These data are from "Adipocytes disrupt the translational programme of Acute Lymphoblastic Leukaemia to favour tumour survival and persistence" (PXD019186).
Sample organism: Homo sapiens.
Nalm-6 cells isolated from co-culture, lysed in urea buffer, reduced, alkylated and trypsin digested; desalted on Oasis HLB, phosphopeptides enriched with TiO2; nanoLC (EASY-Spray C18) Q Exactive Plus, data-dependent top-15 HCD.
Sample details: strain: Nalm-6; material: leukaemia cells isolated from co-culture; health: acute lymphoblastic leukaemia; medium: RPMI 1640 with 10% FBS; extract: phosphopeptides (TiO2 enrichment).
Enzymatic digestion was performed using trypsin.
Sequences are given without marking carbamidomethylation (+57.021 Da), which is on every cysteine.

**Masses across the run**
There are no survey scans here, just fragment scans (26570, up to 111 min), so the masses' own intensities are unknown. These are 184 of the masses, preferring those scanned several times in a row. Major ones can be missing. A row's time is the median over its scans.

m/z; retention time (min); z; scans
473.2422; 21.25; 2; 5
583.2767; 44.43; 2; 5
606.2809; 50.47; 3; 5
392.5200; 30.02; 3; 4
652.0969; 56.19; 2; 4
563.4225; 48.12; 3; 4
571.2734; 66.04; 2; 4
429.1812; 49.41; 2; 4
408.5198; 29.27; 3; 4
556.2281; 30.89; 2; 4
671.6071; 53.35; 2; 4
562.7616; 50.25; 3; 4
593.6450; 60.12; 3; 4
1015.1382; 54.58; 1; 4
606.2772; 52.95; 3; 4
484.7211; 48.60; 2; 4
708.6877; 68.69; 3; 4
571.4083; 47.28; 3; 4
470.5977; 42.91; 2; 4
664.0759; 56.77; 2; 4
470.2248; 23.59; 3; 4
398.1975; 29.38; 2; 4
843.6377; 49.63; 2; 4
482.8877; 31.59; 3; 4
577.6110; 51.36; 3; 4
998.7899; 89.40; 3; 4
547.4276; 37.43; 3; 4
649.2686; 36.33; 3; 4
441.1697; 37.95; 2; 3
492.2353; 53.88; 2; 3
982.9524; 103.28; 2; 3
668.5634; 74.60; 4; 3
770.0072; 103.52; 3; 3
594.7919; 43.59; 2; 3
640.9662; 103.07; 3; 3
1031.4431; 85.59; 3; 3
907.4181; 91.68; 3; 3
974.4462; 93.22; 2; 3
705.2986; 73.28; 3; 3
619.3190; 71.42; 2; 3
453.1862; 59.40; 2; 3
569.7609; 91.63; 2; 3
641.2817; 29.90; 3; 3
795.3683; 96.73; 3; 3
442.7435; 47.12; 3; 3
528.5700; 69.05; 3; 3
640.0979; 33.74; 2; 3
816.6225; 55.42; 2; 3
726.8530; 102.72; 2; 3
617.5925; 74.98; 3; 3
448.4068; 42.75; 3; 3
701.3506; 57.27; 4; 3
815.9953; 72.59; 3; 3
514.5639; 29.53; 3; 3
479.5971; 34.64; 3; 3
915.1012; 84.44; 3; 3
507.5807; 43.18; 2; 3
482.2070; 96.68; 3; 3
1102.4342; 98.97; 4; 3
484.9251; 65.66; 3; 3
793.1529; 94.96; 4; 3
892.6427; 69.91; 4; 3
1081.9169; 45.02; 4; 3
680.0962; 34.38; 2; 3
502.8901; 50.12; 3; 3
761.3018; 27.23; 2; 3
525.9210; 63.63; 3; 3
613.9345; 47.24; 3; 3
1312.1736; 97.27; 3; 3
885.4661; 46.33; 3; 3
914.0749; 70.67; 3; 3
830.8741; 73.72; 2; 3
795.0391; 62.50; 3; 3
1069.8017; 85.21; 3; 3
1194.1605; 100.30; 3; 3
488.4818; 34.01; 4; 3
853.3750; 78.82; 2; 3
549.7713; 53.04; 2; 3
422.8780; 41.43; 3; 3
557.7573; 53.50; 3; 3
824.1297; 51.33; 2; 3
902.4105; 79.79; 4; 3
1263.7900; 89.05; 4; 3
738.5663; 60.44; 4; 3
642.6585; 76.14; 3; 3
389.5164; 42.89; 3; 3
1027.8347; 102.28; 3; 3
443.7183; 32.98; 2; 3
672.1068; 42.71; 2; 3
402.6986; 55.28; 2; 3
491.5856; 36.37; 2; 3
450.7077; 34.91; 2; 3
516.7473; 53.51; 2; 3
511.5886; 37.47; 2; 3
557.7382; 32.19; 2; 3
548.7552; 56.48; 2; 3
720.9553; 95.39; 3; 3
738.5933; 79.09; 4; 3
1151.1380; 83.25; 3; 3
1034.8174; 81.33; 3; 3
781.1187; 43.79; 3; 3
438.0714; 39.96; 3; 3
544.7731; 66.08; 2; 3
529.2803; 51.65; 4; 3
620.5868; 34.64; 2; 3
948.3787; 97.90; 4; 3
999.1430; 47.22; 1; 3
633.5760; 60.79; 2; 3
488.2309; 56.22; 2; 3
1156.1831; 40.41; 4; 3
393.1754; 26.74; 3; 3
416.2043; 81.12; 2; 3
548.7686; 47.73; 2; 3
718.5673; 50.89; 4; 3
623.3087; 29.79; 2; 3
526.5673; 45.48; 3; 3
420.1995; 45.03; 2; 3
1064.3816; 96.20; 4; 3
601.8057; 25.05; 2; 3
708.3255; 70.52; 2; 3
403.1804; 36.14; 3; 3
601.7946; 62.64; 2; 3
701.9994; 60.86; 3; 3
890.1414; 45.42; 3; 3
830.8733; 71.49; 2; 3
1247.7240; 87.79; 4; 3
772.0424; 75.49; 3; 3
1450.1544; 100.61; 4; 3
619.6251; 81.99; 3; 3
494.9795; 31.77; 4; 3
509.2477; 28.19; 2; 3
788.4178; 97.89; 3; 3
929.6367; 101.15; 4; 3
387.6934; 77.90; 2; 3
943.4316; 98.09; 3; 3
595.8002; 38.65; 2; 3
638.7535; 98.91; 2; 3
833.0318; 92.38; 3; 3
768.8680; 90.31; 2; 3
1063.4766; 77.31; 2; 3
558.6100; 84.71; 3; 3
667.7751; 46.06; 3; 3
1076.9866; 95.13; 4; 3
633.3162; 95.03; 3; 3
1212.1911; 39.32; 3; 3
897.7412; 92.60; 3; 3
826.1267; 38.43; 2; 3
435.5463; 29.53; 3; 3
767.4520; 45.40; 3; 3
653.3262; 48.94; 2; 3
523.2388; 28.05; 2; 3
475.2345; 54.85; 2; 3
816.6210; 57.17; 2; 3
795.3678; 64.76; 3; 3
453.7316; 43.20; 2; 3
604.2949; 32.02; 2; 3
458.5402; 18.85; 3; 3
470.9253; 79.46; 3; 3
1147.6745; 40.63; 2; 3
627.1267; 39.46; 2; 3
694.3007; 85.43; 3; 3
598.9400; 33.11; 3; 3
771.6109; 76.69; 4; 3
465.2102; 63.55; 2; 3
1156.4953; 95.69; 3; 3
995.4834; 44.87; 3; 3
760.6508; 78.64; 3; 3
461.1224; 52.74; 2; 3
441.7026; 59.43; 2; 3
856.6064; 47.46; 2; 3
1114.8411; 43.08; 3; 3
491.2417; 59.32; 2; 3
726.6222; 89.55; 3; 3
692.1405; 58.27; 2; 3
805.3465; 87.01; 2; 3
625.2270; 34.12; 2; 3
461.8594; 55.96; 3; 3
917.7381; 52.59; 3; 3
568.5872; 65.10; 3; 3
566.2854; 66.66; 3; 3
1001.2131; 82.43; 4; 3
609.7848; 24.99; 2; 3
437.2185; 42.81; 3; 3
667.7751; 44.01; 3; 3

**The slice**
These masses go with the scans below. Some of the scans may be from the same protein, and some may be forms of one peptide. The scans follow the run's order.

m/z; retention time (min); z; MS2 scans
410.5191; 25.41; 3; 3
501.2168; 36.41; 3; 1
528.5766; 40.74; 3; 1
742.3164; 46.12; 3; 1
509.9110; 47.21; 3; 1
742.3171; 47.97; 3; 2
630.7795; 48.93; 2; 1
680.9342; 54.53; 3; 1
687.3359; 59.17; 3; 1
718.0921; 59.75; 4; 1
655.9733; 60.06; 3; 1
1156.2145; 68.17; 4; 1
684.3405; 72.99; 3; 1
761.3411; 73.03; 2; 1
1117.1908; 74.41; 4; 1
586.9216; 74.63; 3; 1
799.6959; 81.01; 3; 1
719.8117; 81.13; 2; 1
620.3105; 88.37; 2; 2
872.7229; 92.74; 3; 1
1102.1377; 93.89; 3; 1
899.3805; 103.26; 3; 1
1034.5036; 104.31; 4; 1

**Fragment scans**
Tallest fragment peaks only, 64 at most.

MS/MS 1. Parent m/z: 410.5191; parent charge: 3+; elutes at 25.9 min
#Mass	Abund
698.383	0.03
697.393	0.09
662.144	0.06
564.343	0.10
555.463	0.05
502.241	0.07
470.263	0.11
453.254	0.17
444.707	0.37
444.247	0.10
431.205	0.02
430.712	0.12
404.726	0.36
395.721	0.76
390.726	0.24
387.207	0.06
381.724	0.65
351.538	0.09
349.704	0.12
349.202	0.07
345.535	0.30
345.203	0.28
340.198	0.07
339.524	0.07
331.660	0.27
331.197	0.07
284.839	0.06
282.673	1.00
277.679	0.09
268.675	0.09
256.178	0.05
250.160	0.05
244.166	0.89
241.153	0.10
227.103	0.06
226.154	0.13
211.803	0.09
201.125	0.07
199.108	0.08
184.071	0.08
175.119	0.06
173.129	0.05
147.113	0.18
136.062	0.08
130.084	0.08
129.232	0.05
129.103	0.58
Peak labels: -
Proposed peptides: unassigned

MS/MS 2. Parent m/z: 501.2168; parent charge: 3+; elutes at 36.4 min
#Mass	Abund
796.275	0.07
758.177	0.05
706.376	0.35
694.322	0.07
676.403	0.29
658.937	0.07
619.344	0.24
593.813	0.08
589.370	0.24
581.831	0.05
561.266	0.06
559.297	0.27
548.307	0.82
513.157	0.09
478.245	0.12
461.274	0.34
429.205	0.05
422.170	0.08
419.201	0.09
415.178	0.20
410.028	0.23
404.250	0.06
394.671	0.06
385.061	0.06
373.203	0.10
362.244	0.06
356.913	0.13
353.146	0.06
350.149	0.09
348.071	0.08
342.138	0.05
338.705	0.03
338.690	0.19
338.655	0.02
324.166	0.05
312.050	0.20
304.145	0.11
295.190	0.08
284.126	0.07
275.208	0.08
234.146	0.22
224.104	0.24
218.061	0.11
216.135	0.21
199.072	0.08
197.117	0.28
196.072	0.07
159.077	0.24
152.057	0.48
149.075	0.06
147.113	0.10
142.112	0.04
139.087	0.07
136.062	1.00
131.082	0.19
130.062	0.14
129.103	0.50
Peak labels: y1 +K at 147.113; y2 +K at 275.208; y3 +S at 362.244; y6 +GGL at 589.370; y6²⁺ at 295.190; y7 +S at 676.403; y7²⁺ at 338.705; y12²⁺ at 559.297; y12³⁺ at 373.203; b2 +GC at 218.061; b3 +S[Phospho] at 385.061; y1-H2O at 129.103; y13-H3PO4²⁺ at 593.813
Proposed peptides:
#1 GCS[Phospho]PGESASGGLSKK (highly likely)

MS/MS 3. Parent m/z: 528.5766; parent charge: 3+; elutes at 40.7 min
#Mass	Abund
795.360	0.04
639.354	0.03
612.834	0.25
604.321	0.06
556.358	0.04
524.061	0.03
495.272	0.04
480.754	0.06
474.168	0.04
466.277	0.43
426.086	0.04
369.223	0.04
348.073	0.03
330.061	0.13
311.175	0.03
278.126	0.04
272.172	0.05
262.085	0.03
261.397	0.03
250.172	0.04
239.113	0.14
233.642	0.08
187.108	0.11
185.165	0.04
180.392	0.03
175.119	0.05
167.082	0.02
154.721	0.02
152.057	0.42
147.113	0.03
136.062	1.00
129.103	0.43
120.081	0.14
Peak labels: y1 +R at 175.119; y2 +P at 272.172; y3 +P at 369.223; y4 +P at 466.277; y4²⁺ at 233.642; b2 +TC at 262.085; y12-H3PO4²⁺ at 612.834; b8-H3PO4 at 795.360
Proposed peptides:
#1 TCGPRPGS[Phospho]PQPPPR (highly likely)

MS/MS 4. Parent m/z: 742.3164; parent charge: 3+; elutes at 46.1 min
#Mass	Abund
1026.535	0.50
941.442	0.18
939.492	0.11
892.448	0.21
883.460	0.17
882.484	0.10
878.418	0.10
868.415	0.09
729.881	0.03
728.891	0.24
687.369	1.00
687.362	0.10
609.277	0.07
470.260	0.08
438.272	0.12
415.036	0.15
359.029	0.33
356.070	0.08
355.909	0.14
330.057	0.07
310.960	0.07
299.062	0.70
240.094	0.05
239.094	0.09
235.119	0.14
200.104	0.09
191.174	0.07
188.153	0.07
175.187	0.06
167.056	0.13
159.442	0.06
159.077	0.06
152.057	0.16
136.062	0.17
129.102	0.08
Peak labels: y9 at 882.484; y10 +G at 939.492; y10²⁺ at 470.260; y11 +S at 1026.535; y14²⁺ +PHI at 687.369; y18²⁺ at 878.418; y1-H2O at 129.102; y15-H3PO4²⁺ at 728.891; y20-H3PO4²⁺ at 941.442
Proposed peptides:
#1 SGTGS[Phospho]GGST[Phospho]PHISGPGPGRPSSK (more likely than not)
#2 S[Phospho]GTGSGGST[Phospho]PHISGPGPGRPSSK (less likely)
#3 SGT[Phospho]GSGGST[Phospho]PHISGPGPGRPSSK (less likely)
The fragments leave the site open.

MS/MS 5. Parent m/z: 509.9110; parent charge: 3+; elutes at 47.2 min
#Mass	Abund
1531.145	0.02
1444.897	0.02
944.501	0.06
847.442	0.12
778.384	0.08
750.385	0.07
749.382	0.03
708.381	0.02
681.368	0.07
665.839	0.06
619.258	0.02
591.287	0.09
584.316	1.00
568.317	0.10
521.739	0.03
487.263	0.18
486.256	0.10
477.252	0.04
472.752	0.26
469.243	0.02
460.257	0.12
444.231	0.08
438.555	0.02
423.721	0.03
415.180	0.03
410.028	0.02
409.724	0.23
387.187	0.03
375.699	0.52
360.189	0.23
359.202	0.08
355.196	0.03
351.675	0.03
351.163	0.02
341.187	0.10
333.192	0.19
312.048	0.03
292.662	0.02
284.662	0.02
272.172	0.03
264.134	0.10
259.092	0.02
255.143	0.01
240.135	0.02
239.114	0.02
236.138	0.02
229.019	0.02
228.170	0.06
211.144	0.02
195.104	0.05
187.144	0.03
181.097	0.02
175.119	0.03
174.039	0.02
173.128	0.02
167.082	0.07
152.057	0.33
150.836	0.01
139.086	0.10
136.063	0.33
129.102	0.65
Peak labels: y1 +R at 175.119; y2 +P at 272.172; y3 +S at 359.202; y4 +Q at 487.263; y5 +P at 584.316; y5²⁺ at 292.662; y6 +P at 681.368; y6²⁺ at 341.187; y9²⁺ +PPS[Phospho] at 521.739; b2 +VK at 228.170; b4 +EE at 486.256; y2-NH3 at 255.143; y7-H3PO4 at 750.385; y7-H3PO4²⁺ at 375.699; y8-H3PO4 at 847.442; y9-H3PO4 at 944.501; y9-H3PO4²⁺ at 472.752; y12-H3PO4²⁺ at 665.839; b2-NH3 at 211.144; b7-H3PO4 at 749.382; b7-H2O²⁺ at 415.180; b8-H3PO4²⁺ at 423.721; precursor-H3PO4³⁺ at 477.252; int. EE at 259.092; int. KEE at 387.187
Proposed peptides:
#1 VKEEPPS[Phospho]PPQSPR (almost certain)

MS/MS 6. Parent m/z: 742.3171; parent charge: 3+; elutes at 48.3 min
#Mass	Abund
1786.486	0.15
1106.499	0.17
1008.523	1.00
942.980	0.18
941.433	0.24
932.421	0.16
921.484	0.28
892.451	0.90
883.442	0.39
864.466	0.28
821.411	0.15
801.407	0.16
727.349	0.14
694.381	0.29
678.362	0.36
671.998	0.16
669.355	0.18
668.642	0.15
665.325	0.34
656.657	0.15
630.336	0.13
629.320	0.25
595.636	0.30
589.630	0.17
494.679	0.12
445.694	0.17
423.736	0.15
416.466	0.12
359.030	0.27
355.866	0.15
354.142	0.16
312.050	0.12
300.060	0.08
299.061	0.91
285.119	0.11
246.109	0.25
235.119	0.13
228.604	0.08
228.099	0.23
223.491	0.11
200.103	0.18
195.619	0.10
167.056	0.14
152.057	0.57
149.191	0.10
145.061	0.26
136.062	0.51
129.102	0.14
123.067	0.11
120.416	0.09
Peak labels: y11 at 1106.499; y14²⁺ +PHI at 727.349; b2 +SG at 145.061; b3 +T at 246.109; y1-H2O at 129.102; y9-H3PO4 at 864.466; y10-H3PO4 at 921.484; y11-H3PO4 at 1008.523; y14-H3PO4²⁺ at 678.362; y20-H3PO4²⁺ at 941.433; b3-H2O at 228.099; b4-H2O at 285.119; b11-H2O²⁺ at 494.679
Proposed peptides:
#1 SGTGSGGST[Phospho]PHISGPGPGRPSS[Phospho]K (less likely)
#2 SGTGSGGST[Phospho]PHISGPGPGRPS[Phospho]SK (less likely)
#3 SGTGSGGS[Phospho]TPHISGPGPGRPSS[Phospho]K (less likely)
#4 SGTGSGGS[Phospho]TPHISGPGPGRPS[Phospho]SK (less likely)
The fragments leave the site open.

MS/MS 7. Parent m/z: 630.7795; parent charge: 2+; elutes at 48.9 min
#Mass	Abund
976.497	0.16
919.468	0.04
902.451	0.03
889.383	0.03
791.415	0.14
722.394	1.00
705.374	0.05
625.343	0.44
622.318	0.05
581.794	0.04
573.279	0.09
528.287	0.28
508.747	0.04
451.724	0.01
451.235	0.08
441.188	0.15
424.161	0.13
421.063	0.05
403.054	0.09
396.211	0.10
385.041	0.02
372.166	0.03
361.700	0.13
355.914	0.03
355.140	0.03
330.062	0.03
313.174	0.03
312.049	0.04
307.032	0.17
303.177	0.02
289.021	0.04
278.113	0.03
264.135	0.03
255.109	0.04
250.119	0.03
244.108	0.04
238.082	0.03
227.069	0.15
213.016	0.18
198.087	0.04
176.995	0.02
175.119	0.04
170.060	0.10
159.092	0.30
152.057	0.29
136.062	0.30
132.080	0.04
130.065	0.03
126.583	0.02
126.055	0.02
Peak labels: y1 +R at 175.119; y2 +Q at 303.177; y4 +PQ at 528.287; y5 +P at 625.343; y5²⁺ at 313.174; y6 +P at 722.394; y6²⁺ at 361.700; b2 +WG at 244.108; b3 +Q at 372.166; y6-NH3 at 705.374; y7-H3PO4 at 791.415; y7-H3PO4²⁺ at 396.211; y8-H3PO4 at 919.468; y9-H3PO4 at 976.497; b3-NH3 at 355.140; b4-H3PO4 at 441.188; precursor-H3PO4²⁺ at 581.794; imm. W at 159.092
Proposed peptides:
#1 WGQS[Phospho]PPPQQR (almost certain)

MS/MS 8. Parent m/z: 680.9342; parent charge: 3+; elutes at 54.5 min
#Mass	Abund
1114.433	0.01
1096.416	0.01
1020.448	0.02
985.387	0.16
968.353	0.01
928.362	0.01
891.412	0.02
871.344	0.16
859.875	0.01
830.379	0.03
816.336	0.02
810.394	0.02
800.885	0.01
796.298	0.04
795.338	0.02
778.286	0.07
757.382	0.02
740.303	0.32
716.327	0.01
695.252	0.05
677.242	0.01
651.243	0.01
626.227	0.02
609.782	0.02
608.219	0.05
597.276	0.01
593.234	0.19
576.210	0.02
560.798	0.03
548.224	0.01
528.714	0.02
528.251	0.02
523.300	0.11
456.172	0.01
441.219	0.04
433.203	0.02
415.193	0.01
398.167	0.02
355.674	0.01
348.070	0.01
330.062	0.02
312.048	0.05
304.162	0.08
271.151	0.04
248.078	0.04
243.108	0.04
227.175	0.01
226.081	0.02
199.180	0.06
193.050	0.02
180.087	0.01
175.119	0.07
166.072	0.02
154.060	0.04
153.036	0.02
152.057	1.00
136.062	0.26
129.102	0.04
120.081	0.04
Peak labels: y1 +R at 175.119; y2 +E at 304.162; y3 +E at 433.203; y4 +C at 593.234; y5 +F at 740.303; y6 +M at 871.344; y7 +N at 985.387; b2 +RN at 271.151; b5 +S[Phospho]TS at 626.227; b9²⁺ at 528.714; y3-H2O at 415.193; y4-NH3 at 576.210; y7-NH3 at 968.353; y8-NH3 at 1096.416; y8-H2O²⁺ at 548.224; b4-H3PO4 at 441.219; b5-H3PO4 at 528.251; b5-H2O at 608.219; b6-H2O at 695.252; b7-H3PO4 at 716.327; b7-H2O at 796.298; b8-H3PO4 at 830.379; int. NQ at 243.108; imm. F at 120.081
Proposed peptides:
#1 RNS[Phospho]TSSTNQNMFCEER (more likely than not)
#2 RNST[Phospho]SSTNQNMFCEER (less likely)
The fragments leave the site open.

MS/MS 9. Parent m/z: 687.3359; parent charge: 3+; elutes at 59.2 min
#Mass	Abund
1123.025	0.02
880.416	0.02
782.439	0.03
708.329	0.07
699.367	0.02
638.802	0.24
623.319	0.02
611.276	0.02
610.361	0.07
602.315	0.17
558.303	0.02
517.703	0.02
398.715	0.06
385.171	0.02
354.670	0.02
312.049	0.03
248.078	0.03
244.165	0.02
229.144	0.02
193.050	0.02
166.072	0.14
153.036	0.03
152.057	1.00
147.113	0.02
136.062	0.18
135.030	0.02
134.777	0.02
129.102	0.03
Peak labels: y1 +K at 147.113; y2 +P at 244.165; y5 +SLS[Phospho] at 611.276; y6 +P at 708.329; y6²⁺ at 354.670; y8 +AT at 880.416; b6 at 602.315; b7 +P at 699.367; b8²⁺ +P at 398.715; y1-H2O at 129.102; y6-H3PO4 at 610.361; y8-H3PO4 at 782.439; int. SEAP at 385.171
Proposed peptides:
#1 KVSSEAPPPSEAATPSLS[Phospho]PK (more likely than not)
#2 KVSSEAPPPSEAATPS[Phospho]LSPK (less likely)
The fragments leave the site open.

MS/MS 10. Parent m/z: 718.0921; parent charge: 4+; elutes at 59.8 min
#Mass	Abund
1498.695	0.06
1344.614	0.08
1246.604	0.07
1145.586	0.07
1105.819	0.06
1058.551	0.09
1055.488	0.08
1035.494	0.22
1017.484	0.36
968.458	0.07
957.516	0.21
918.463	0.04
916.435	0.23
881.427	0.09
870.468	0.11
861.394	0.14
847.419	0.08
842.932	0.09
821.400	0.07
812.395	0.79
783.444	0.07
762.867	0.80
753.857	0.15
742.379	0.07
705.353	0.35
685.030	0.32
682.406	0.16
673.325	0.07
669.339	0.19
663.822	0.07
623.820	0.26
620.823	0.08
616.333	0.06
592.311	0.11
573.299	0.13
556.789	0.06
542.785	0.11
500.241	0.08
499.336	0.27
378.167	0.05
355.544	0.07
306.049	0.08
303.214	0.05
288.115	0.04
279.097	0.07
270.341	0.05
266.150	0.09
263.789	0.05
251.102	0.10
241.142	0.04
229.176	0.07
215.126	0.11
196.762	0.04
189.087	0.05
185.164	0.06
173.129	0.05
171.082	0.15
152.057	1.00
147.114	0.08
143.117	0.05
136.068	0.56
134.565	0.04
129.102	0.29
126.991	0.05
Peak labels: y1 +K at 147.114; y2 +R at 303.214; y4 +PV at 499.336; y8 at 881.427; y9 +S at 968.458; y10 +S at 1055.488; y13 +TST at 1344.614; y16²⁺ +VDY at 861.394; b6 at 616.333; b9 +GSS at 847.419; b11 +ST at 1035.494; y1-H2O at 129.102; y6-H2O at 705.353; y7-H3PO4 at 682.406; y8-H3PO4 at 783.444; y10-H3PO4 at 957.516; y11-H3PO4 at 1058.551; y12-H3PO4 at 1145.586; y12-H3PO4²⁺ at 573.299; y13-H3PO4²⁺ at 623.820; y15-H3PO4²⁺ at 762.867; y16-H3PO4²⁺ at 812.395; b8-H2O at 742.379; b10-H2O at 916.435; b11-H2O at 1017.484; b14-NH3²⁺ at 673.325; int. ST at 189.087; int. DY-CO at 251.102; int. DY at 279.097; int. VDY at 378.167
Proposed peptides:
#1 KVTGTEGSSSTLVDYTSTSSTGGS[Phospho]PVRK (almost certain)

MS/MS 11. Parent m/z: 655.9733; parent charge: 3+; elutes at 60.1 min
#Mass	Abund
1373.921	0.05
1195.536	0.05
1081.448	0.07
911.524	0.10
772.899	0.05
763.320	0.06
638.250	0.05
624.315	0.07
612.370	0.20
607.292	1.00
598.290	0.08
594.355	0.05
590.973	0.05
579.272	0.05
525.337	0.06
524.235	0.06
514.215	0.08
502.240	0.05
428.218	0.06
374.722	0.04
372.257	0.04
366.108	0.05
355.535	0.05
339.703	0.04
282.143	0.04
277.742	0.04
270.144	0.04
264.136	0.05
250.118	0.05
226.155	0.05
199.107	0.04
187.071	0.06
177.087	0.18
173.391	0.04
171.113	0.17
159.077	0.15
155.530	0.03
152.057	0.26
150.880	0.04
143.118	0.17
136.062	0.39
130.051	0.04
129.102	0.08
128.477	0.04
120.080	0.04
Peak labels: y2 +AS at 177.087; b2 +KP at 226.155; b5 +VTV at 525.337; b6 +S at 612.370; b9 +PTT at 911.524; y2-H2O at 159.077; b6-H2O at 594.355
Proposed peptides:
#1 KPVTVSPTTPTS[Phospho]PTEGEAS (more likely than not)
#2 KPVTVSPTTPT[Phospho]SPTEGEAS (less likely)
The fragments leave the site open.

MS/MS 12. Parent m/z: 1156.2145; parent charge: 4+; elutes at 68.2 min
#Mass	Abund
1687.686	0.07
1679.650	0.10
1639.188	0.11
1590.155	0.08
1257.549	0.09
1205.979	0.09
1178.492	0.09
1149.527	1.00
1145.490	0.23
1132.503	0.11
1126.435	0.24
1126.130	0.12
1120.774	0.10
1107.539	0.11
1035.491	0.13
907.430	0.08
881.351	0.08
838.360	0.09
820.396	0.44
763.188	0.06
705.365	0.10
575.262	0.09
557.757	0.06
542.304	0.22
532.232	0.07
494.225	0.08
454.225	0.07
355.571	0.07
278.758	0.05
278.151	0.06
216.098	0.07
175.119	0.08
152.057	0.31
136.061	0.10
Peak labels: y2 +MK at 278.151; y4 +SE at 494.225; y7 +SQE at 838.360; b5 at 542.304; b6 +Y at 705.365; b7 +D at 820.396; b8 +S at 907.430; b8²⁺ at 454.225; b9 +Q at 1035.491; b10 +N at 1149.527; b10²⁺ at 575.262; y28-H2O²⁺ at 1679.650; b10-NH3 at 1132.503; b22-NH3²⁺ at 1257.549; int. QS at 216.098
Proposed peptides:
#1 RQSGLYDSQNPPTVNNCAQDRES[Phospho]PDGS[Phospho]YTEEQSQESEMK (less likely)
#2 RQSGLYDSQNPPTVNNCAQDRES[Phospho]PDGSYT[Phospho]EEQSQESEMK (less likely)
#3 RQSGLYDSQNPPTVNNCAQDRES[Phospho]PDGSY[Phospho]TEEQSQESEMK (less likely)
#4 RQSGLYDSQNPPT[Phospho]VNNCAQDRES[Phospho]PDGSYTEEQSQESEMK (less likely)
The fragments leave the site open.

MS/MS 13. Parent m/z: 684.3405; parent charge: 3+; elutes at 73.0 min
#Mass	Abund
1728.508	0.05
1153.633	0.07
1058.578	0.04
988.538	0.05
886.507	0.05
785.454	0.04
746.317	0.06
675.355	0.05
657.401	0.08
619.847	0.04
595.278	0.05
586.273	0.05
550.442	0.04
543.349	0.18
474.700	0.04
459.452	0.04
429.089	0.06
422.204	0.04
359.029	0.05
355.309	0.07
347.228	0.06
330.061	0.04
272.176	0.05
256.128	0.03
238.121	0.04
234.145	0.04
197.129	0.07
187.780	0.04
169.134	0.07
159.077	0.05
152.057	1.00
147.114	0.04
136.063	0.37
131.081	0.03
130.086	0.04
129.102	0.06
Peak labels: y1 +K at 147.114; y2 +S at 234.145; y3 +L at 347.228; y5 +PV at 543.349; y5²⁺ at 272.176; y6 +N at 657.401; y7 +Q at 785.454; y8 +T at 886.507; y10 +AT at 1058.578; b2 +AS at 159.077; b3 +P at 256.128; y1-H2O at 129.102; y1-NH3 at 130.086; b3-H2O at 238.121; a2 at 131.081
Proposed peptides:
#1 ASPVTTS[Phospho]PTAATTQNPVLSK (more likely than not)
#2 ASPVTT[Phospho]SPTAATTQNPVLSK (less likely)
#3 ASPVT[Phospho]TSPTAATTQNPVLSK (less likely)
#4 ASPVTTSPT[Phospho]AATTQNPVLSK (less likely)
The fragments leave the site open.

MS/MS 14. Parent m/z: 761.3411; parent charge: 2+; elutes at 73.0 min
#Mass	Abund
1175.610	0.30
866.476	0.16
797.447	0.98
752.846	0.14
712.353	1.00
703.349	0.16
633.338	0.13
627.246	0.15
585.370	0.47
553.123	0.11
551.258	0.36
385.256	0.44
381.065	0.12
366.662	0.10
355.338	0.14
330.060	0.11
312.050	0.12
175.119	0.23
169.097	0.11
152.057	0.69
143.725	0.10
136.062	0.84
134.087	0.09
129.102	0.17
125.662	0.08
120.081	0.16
Peak labels: y1 +R at 175.119; y3 +PL at 385.256; y5 +SL at 585.370; y7 +PD at 797.447; y9²⁺ +HS[Phospho] at 551.258; y8-H3PO4 at 866.476; b6-H3PO4 at 627.246; precursor-H3PO4²⁺ at 712.353; imm. F at 120.081
Proposed peptides:
#1 ASFDHS[Phospho]PDSLPLR (almost certain)

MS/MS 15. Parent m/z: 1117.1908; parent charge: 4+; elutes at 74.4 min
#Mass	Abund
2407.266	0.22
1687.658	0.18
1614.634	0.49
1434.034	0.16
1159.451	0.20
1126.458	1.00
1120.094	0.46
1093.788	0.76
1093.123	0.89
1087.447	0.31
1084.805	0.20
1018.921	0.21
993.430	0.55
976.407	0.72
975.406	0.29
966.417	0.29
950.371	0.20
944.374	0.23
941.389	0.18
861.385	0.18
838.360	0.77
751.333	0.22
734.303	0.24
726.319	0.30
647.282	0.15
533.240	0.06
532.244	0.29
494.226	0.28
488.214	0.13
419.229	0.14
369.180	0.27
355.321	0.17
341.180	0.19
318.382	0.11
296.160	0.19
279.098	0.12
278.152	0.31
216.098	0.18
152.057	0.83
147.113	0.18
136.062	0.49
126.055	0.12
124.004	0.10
Peak labels: y1 +K at 147.113; y2 +M at 278.152; y4 +SE at 494.226; y7 +SQE at 838.360; y8 +Q at 966.417; b2 +QS at 216.098; b7 at 751.333; b9 +QN at 993.430; y14-H3PO4 at 1614.634; y24-H3PO4²⁺ at 1434.034; b4-NH3 at 369.180; b5-NH3 at 532.244; b7-NH3 at 734.303; b8-H2O at 861.385; b9-H2O at 975.406; b9-NH3 at 976.407; int. PPT at 296.160
Proposed peptides:
#1 QSGLYDSQNPPTVNNCAQDRES[Phospho]PDGS[Phospho]YTEEQSQESEMK (less likely)
#2 QSGLYDSQNPPTVNNCAQDRES[Phospho]PDGSYT[Phospho]EEQSQESEMK (less likely)
#3 QSGLYDSQNPPTVNNCAQDRES[Phospho]PDGSY[Phospho]TEEQSQESEMK (less likely)
#4 QSGLYDSQNPPTVNNCAQDRESPDGS[Phospho]YT[Phospho]EEQSQESEMK (less likely)
The fragments leave the site open.

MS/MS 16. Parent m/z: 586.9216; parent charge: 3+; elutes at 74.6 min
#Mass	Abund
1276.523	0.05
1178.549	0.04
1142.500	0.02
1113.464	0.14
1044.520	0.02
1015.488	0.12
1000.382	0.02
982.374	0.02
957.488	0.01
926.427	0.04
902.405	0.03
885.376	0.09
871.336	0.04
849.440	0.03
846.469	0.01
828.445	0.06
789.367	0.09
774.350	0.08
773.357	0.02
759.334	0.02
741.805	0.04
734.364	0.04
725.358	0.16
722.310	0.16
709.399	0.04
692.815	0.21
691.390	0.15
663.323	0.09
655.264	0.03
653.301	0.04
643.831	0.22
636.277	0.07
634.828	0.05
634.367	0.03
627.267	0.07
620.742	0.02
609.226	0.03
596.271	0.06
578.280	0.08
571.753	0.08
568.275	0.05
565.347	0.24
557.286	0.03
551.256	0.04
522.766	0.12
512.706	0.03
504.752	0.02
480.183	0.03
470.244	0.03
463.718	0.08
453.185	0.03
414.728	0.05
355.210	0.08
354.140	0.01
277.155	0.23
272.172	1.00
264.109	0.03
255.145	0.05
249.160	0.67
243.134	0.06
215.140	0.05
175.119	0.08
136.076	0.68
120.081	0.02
Peak labels: y1 +R at 175.119; y2 +P at 272.172; y3 +T[Phospho] at 453.185; y5 +PL at 663.323; y8²⁺ +HGS[Phospho] at 512.706; y10²⁺ +SE at 620.742; y12²⁺ +LE at 741.805; b2 +IY at 277.155; y2-NH3 at 255.145; y3-H3PO4 at 355.210; y5-H3PO4 at 565.347; y7-H3PO4 at 789.367; y8-H3PO4 at 926.427; y8-H3PO4²⁺ at 463.718; y10-H3PO4 at 1142.500; y10-H3PO4²⁺ at 571.753; y11-H3PO4²⁺ at 636.277; y12-H3PO4²⁺ at 692.815; y13-H3PO4²⁺ at 774.350; a2 at 249.160; int. LE-CO at 215.140; int. LE at 243.134; int. SEH at 354.140; imm. Y at 136.076
Proposed peptides:
#1 IYLESEHGS[Phospho]PLT[Phospho]PR (almost certain)

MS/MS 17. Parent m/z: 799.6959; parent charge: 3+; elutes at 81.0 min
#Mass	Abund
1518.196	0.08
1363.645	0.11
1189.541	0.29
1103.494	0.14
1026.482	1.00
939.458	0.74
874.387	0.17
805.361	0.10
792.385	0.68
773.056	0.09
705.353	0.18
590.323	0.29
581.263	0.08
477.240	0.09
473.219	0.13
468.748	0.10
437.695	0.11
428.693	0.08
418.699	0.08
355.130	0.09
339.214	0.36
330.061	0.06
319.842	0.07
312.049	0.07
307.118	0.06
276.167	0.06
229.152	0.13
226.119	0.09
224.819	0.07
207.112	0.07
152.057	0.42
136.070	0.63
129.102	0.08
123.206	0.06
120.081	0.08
Peak labels: y2 +TR at 276.167; y4 +NS at 477.240; y5 +L at 590.323; y6 +D at 705.353; y7 +S at 792.385; y8 +F at 939.458; y9 +S at 1026.482; y10 +Y at 1189.541; b7 at 805.361; b3-H3PO4 at 339.214; b8-H2O at 874.387; b8-H2O²⁺ at 437.695; b9-H2O²⁺ at 473.219; b10-H3PO4²⁺ at 468.748; b11-H2O at 1103.494; imm. F at 120.081
Proposed peptides:
#1 RLS[Phospho]PPSSSAASSYSFSDLNSTR (highly likely)

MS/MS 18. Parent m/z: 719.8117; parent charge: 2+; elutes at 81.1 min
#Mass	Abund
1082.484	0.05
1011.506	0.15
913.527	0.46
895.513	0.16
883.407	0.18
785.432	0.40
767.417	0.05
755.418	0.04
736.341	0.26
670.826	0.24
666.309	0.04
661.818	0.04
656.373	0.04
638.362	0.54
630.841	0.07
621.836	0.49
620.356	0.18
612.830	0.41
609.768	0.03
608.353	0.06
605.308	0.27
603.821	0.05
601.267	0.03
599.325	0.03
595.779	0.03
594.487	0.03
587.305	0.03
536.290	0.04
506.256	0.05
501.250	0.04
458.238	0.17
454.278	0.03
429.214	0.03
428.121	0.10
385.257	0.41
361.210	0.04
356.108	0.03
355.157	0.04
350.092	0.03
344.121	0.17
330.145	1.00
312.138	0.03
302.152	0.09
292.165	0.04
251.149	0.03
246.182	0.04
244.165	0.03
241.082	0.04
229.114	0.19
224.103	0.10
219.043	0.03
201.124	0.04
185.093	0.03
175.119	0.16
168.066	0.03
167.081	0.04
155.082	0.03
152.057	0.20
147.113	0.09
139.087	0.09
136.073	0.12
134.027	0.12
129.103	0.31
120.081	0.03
Peak labels: y1 +R at 175.119; y3 +PL at 385.257; y6 +PSS[Phospho] at 736.341; y7 +F at 883.407; y8 +K at 1011.506; y8²⁺ at 506.256; b3 +S[Phospho]PY at 428.121; y4-H3PO4 at 454.278; y6-H3PO4 at 638.362; y7-H3PO4 at 785.432; y8-H3PO4 at 913.527; b2-H3PO4 at 167.081; b3-H3PO4 at 330.145; b4-H3PO4 at 458.238; b5-H3PO4 at 605.308; precursor-H3PO4²⁺ at 670.826; int. PS at 185.093; int. YK at 292.165; int. PYKF at 536.290; imm. F at 120.081
Proposed peptides:
#1 S[Phospho]PYKFPSS[Phospho]PLR (highly likely)

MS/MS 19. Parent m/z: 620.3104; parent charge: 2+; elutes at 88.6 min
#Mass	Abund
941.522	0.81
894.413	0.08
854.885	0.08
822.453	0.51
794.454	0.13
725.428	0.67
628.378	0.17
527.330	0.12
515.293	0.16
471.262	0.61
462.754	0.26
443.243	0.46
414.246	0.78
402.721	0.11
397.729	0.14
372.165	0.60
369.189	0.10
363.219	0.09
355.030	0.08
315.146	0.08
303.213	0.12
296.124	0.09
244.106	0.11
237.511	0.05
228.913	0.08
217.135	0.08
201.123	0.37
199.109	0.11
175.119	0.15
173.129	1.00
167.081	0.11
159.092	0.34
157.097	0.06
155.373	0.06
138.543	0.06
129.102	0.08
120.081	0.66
Peak labels: y1 +R at 175.119; y4 +PAA at 414.246; y5 +L at 527.330; y6 +T at 628.378; y7 +P at 725.428; y7²⁺ at 363.219; b2 +TV at 201.123; y8-H3PO4 at 794.454; y8-H3PO4²⁺ at 397.729; y9-H3PO4 at 941.522; y9-H3PO4²⁺ at 471.262; a2 at 173.129; int. PT at 199.109; imm. F at 120.081
Proposed peptides:
#1 TVFS[Phospho]PTLPAAR (almost certain)

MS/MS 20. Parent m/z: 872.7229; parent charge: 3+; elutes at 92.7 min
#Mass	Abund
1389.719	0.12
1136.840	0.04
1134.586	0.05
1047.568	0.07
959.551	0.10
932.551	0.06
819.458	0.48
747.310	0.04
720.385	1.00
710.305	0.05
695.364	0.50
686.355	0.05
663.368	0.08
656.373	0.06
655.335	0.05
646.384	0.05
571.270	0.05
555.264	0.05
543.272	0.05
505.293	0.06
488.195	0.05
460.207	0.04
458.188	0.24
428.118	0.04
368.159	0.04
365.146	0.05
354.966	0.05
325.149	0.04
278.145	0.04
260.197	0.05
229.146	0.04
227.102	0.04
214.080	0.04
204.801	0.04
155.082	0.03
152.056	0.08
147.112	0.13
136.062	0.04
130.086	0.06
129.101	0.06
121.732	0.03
Peak labels: y1 +K at 147.112; y2 +L at 260.197; y5 +SSA at 505.293; y7 +SA at 663.368; y8 +G at 720.385; y9 +V at 819.458; y10 +L at 932.551; y11 +D at 1047.568; y12 +S at 1134.586; y15 +PGT at 1389.719; y15²⁺ at 695.364; b5 at 488.195; b8 +STA at 747.310; y1-H2O at 129.101; y1-NH3 at 130.086; y15-H2O²⁺ at 686.355; int. PG at 155.082; int. PE at 227.102; int. PGTSD at 458.188; int. PGTSDL at 571.270
Proposed peptides:
#1 SDDGLSTASS[Phospho]PEPGTSDLVGSASSALK (more likely than not)
#2 SDDGLSTAS[Phospho]SPEPGTSDLVGSASSALK (less likely)
The fragments leave the site open.

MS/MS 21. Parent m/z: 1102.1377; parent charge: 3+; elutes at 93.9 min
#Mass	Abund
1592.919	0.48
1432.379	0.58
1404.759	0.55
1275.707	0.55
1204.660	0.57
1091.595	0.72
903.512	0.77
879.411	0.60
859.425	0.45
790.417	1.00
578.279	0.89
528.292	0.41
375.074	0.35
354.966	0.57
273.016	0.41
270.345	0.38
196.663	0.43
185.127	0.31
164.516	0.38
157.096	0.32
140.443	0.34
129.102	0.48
Peak labels: y5 at 578.279; y8 +DSV at 879.411; b7 at 790.417; b8 +I at 903.512; b10 +ST at 1091.595; b11 +I at 1204.660; b12 +A at 1275.707; b13 +E at 1404.759; y1-H2O at 129.102; b16-H3PO4²⁺ at 859.425; int. IA at 185.127
Proposed peptides:
#1 RLFSGTQISTIAES[Phospho]EDSQES[Phospho]VDSVTDSQK (about even)
#2 RLFSGTQISTIAES[Phospho]EDS[Phospho]QESVDSVTDSQK (less likely)
#3 RLFSGTQISTIAESEDS[Phospho]QES[Phospho]VDSVTDSQK (less likely)
The fragments leave the site open.

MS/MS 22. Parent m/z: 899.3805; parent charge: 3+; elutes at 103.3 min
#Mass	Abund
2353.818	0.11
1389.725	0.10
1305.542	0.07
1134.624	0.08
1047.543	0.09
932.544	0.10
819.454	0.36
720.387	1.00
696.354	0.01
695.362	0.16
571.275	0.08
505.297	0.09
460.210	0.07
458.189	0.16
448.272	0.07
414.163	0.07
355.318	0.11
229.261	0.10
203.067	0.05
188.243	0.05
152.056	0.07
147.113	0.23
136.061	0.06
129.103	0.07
Peak labels: y1 +K at 147.113; y5 at 505.297; y8 +GSA at 720.387; y9 +V at 819.454; y10 +L at 932.544; y15 at 1389.725; y15²⁺ at 695.362; b2 +SD at 203.067; y1-H2O at 129.103; int. PGTSD at 458.189; int. PGTSDL at 571.275
Proposed peptides:
#1 SDDGLS[Phospho]TASS[Phospho]PEPGTSDLVGSASSALK (less likely)
#2 SDDGLSTAS[Phospho]S[Phospho]PEPGTSDLVGSASSALK (less likely)
#3 SDDGLST[Phospho]ASS[Phospho]PEPGTSDLVGSASSALK (less likely)
#4 SDDGLS[Phospho]TAS[Phospho]SPEPGTSDLVGSASSALK (less likely)
The fragments leave the site open.

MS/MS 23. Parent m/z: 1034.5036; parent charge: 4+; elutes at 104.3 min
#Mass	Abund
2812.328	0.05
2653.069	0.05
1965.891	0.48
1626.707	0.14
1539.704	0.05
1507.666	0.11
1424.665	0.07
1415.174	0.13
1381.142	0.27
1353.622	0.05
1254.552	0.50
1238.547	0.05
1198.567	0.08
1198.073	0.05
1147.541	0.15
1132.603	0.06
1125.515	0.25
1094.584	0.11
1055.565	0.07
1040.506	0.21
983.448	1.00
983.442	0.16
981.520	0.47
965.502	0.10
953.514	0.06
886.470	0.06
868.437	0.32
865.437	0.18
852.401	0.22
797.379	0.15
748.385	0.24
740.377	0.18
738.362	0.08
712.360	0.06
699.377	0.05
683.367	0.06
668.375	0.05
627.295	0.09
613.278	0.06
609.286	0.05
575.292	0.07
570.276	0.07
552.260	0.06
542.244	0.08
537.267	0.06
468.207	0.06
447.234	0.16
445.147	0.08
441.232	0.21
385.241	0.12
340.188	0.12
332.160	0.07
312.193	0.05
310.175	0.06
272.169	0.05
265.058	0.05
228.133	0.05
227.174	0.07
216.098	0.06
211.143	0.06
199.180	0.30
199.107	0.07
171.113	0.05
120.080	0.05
Peak labels: y2 +YK at 310.175; y3 +H at 447.234; y4 +Q at 575.292; y5 +Y at 738.362; y6 +N at 852.401; y8 +CL at 1125.515; y9 +E at 1254.552; y10 +V at 1353.622; y11 +A at 1424.665; y12 +D at 1539.704; y13 +S at 1626.707; y16 +PLE at 1965.891; y16²⁺ at 983.448; y19²⁺ +SQL at 1147.541; y20²⁺ +T at 1198.073; b2 +II at 227.174; a2 at 199.180; int. GL at 171.113; int. PT at 199.107; int. IP at 211.143; int. SQ at 216.098; int. LN at 228.133; int. PS[Phospho] at 265.058; int. IPT at 312.193; int. PLE at 340.188; int. PTLE at 441.232; int. PLESD at 542.244; int. PTLEE at 570.276; int. PLESDA at 613.278; int. PTLEEG at 627.295; y20²⁺ 13C at 1198.567
Proposed peptides:
#1 IIPTLEEGLQLPS[Phospho]PTATSQLPLESDAVECLNYQHYK (more likely than not)
#2 IIPT[Phospho]LEEGLQLPSPTATSQLPLESDAVECLNYQHYK (less likely)
#3 IIPTLEEGLQLPSPT[Phospho]ATSQLPLESDAVECLNYQHYK (less likely)
The fragments leave the site open.

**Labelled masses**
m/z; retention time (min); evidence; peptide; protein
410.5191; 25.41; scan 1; no label; -
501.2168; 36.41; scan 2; GCS[Phospho]PGESASGGLSKK; BCL11A
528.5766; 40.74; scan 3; TCGPRPGS[Phospho]PQPPPR; DDN
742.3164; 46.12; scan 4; SGTGS[Phospho]GGST[Phospho]PHISGPGPGRPSSK (uncertain); BCL11A, if the peptide is right
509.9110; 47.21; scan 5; VKEEPPS[Phospho]PPQSPR; HSF1
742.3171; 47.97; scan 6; SGTGSGGST[Phospho]PHISGPGPGRPSS[Phospho]K (only a guess); BCL11A, if the peptide is right
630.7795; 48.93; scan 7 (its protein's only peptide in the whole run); WGQS[Phospho]PPPQQR; PPRC1 (rests on one peptide)
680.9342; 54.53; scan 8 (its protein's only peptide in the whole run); RNS[Phospho]TSSTNQNMFCEER (site uncertain); DEPDC5 (or a close relative) (rests on one peptide)
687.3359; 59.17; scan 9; KVSSEAPPPSEAATPSLS[Phospho]PK (site uncertain); BAHCC1
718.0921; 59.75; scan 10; KVTGTEGSSSTLVDYTSTSSTGGS[Phospho]PVRK; RBBP6
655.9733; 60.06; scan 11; KPVTVSPTTPTS[Phospho]PTEGEAS (uncertain); DYNC1LI1, if the peptide is right
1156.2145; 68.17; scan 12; RQSGLYDSQNPPTVNNCAQDRES[Phospho]PDGS[Phospho]YTEEQSQESEMK (only a guess); FNBP1, if the peptide is right
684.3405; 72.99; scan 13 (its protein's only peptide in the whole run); ASPVTTS[Phospho]PTAATTQNPVLSK (site uncertain); LCOR (rests on one peptide)
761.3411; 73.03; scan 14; ASFDHS[Phospho]PDSLPLR; KDM1B
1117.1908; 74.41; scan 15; QSGLYDSQNPPTVNNCAQDRES[Phospho]PDGS[Phospho]YTEEQSQESEMK (only a guess); FNBP1, if the peptide is right
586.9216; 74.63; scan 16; IYLESEHGS[Phospho]PLT[Phospho]PR; BCL11A
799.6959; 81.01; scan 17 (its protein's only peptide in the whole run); RLS[Phospho]PPSSSAASSYSFSDLNSTR; EMD (rests on one peptide)
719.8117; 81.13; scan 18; S[Phospho]PYKFPSS[Phospho]PLR; RB1
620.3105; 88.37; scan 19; TVFS[Phospho]PTLPAAR; ZC3HAV1
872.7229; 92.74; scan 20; SDDGLSTASS[Phospho]PEPGTSDLVGSASSALK (site uncertain); BCL11A
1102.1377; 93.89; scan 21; RLFSGTQISTIAES[Phospho]EDSQES[Phospho]VDSVTDSQK (site uncertain); CREB1 (or a close relative)
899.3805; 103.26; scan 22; SDDGLS[Phospho]TASS[Phospho]PEPGTSDLVGSASSALK (only a guess); BCL11A, if the peptide is right
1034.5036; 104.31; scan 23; IIPTLEEGLQLPS[Phospho]PTATSQLPLESDAVECLNYQHYK (site uncertain); HNRNPK

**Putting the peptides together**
- Scans 2, 16 and 20: 3 peptides of BCL11 transcription factor A (BCL11A, Q9H165). These scans cover residues 197-210, 438-464 and 606-620 of its 835 residues. Scans 4, 6 and 22 may belong here too.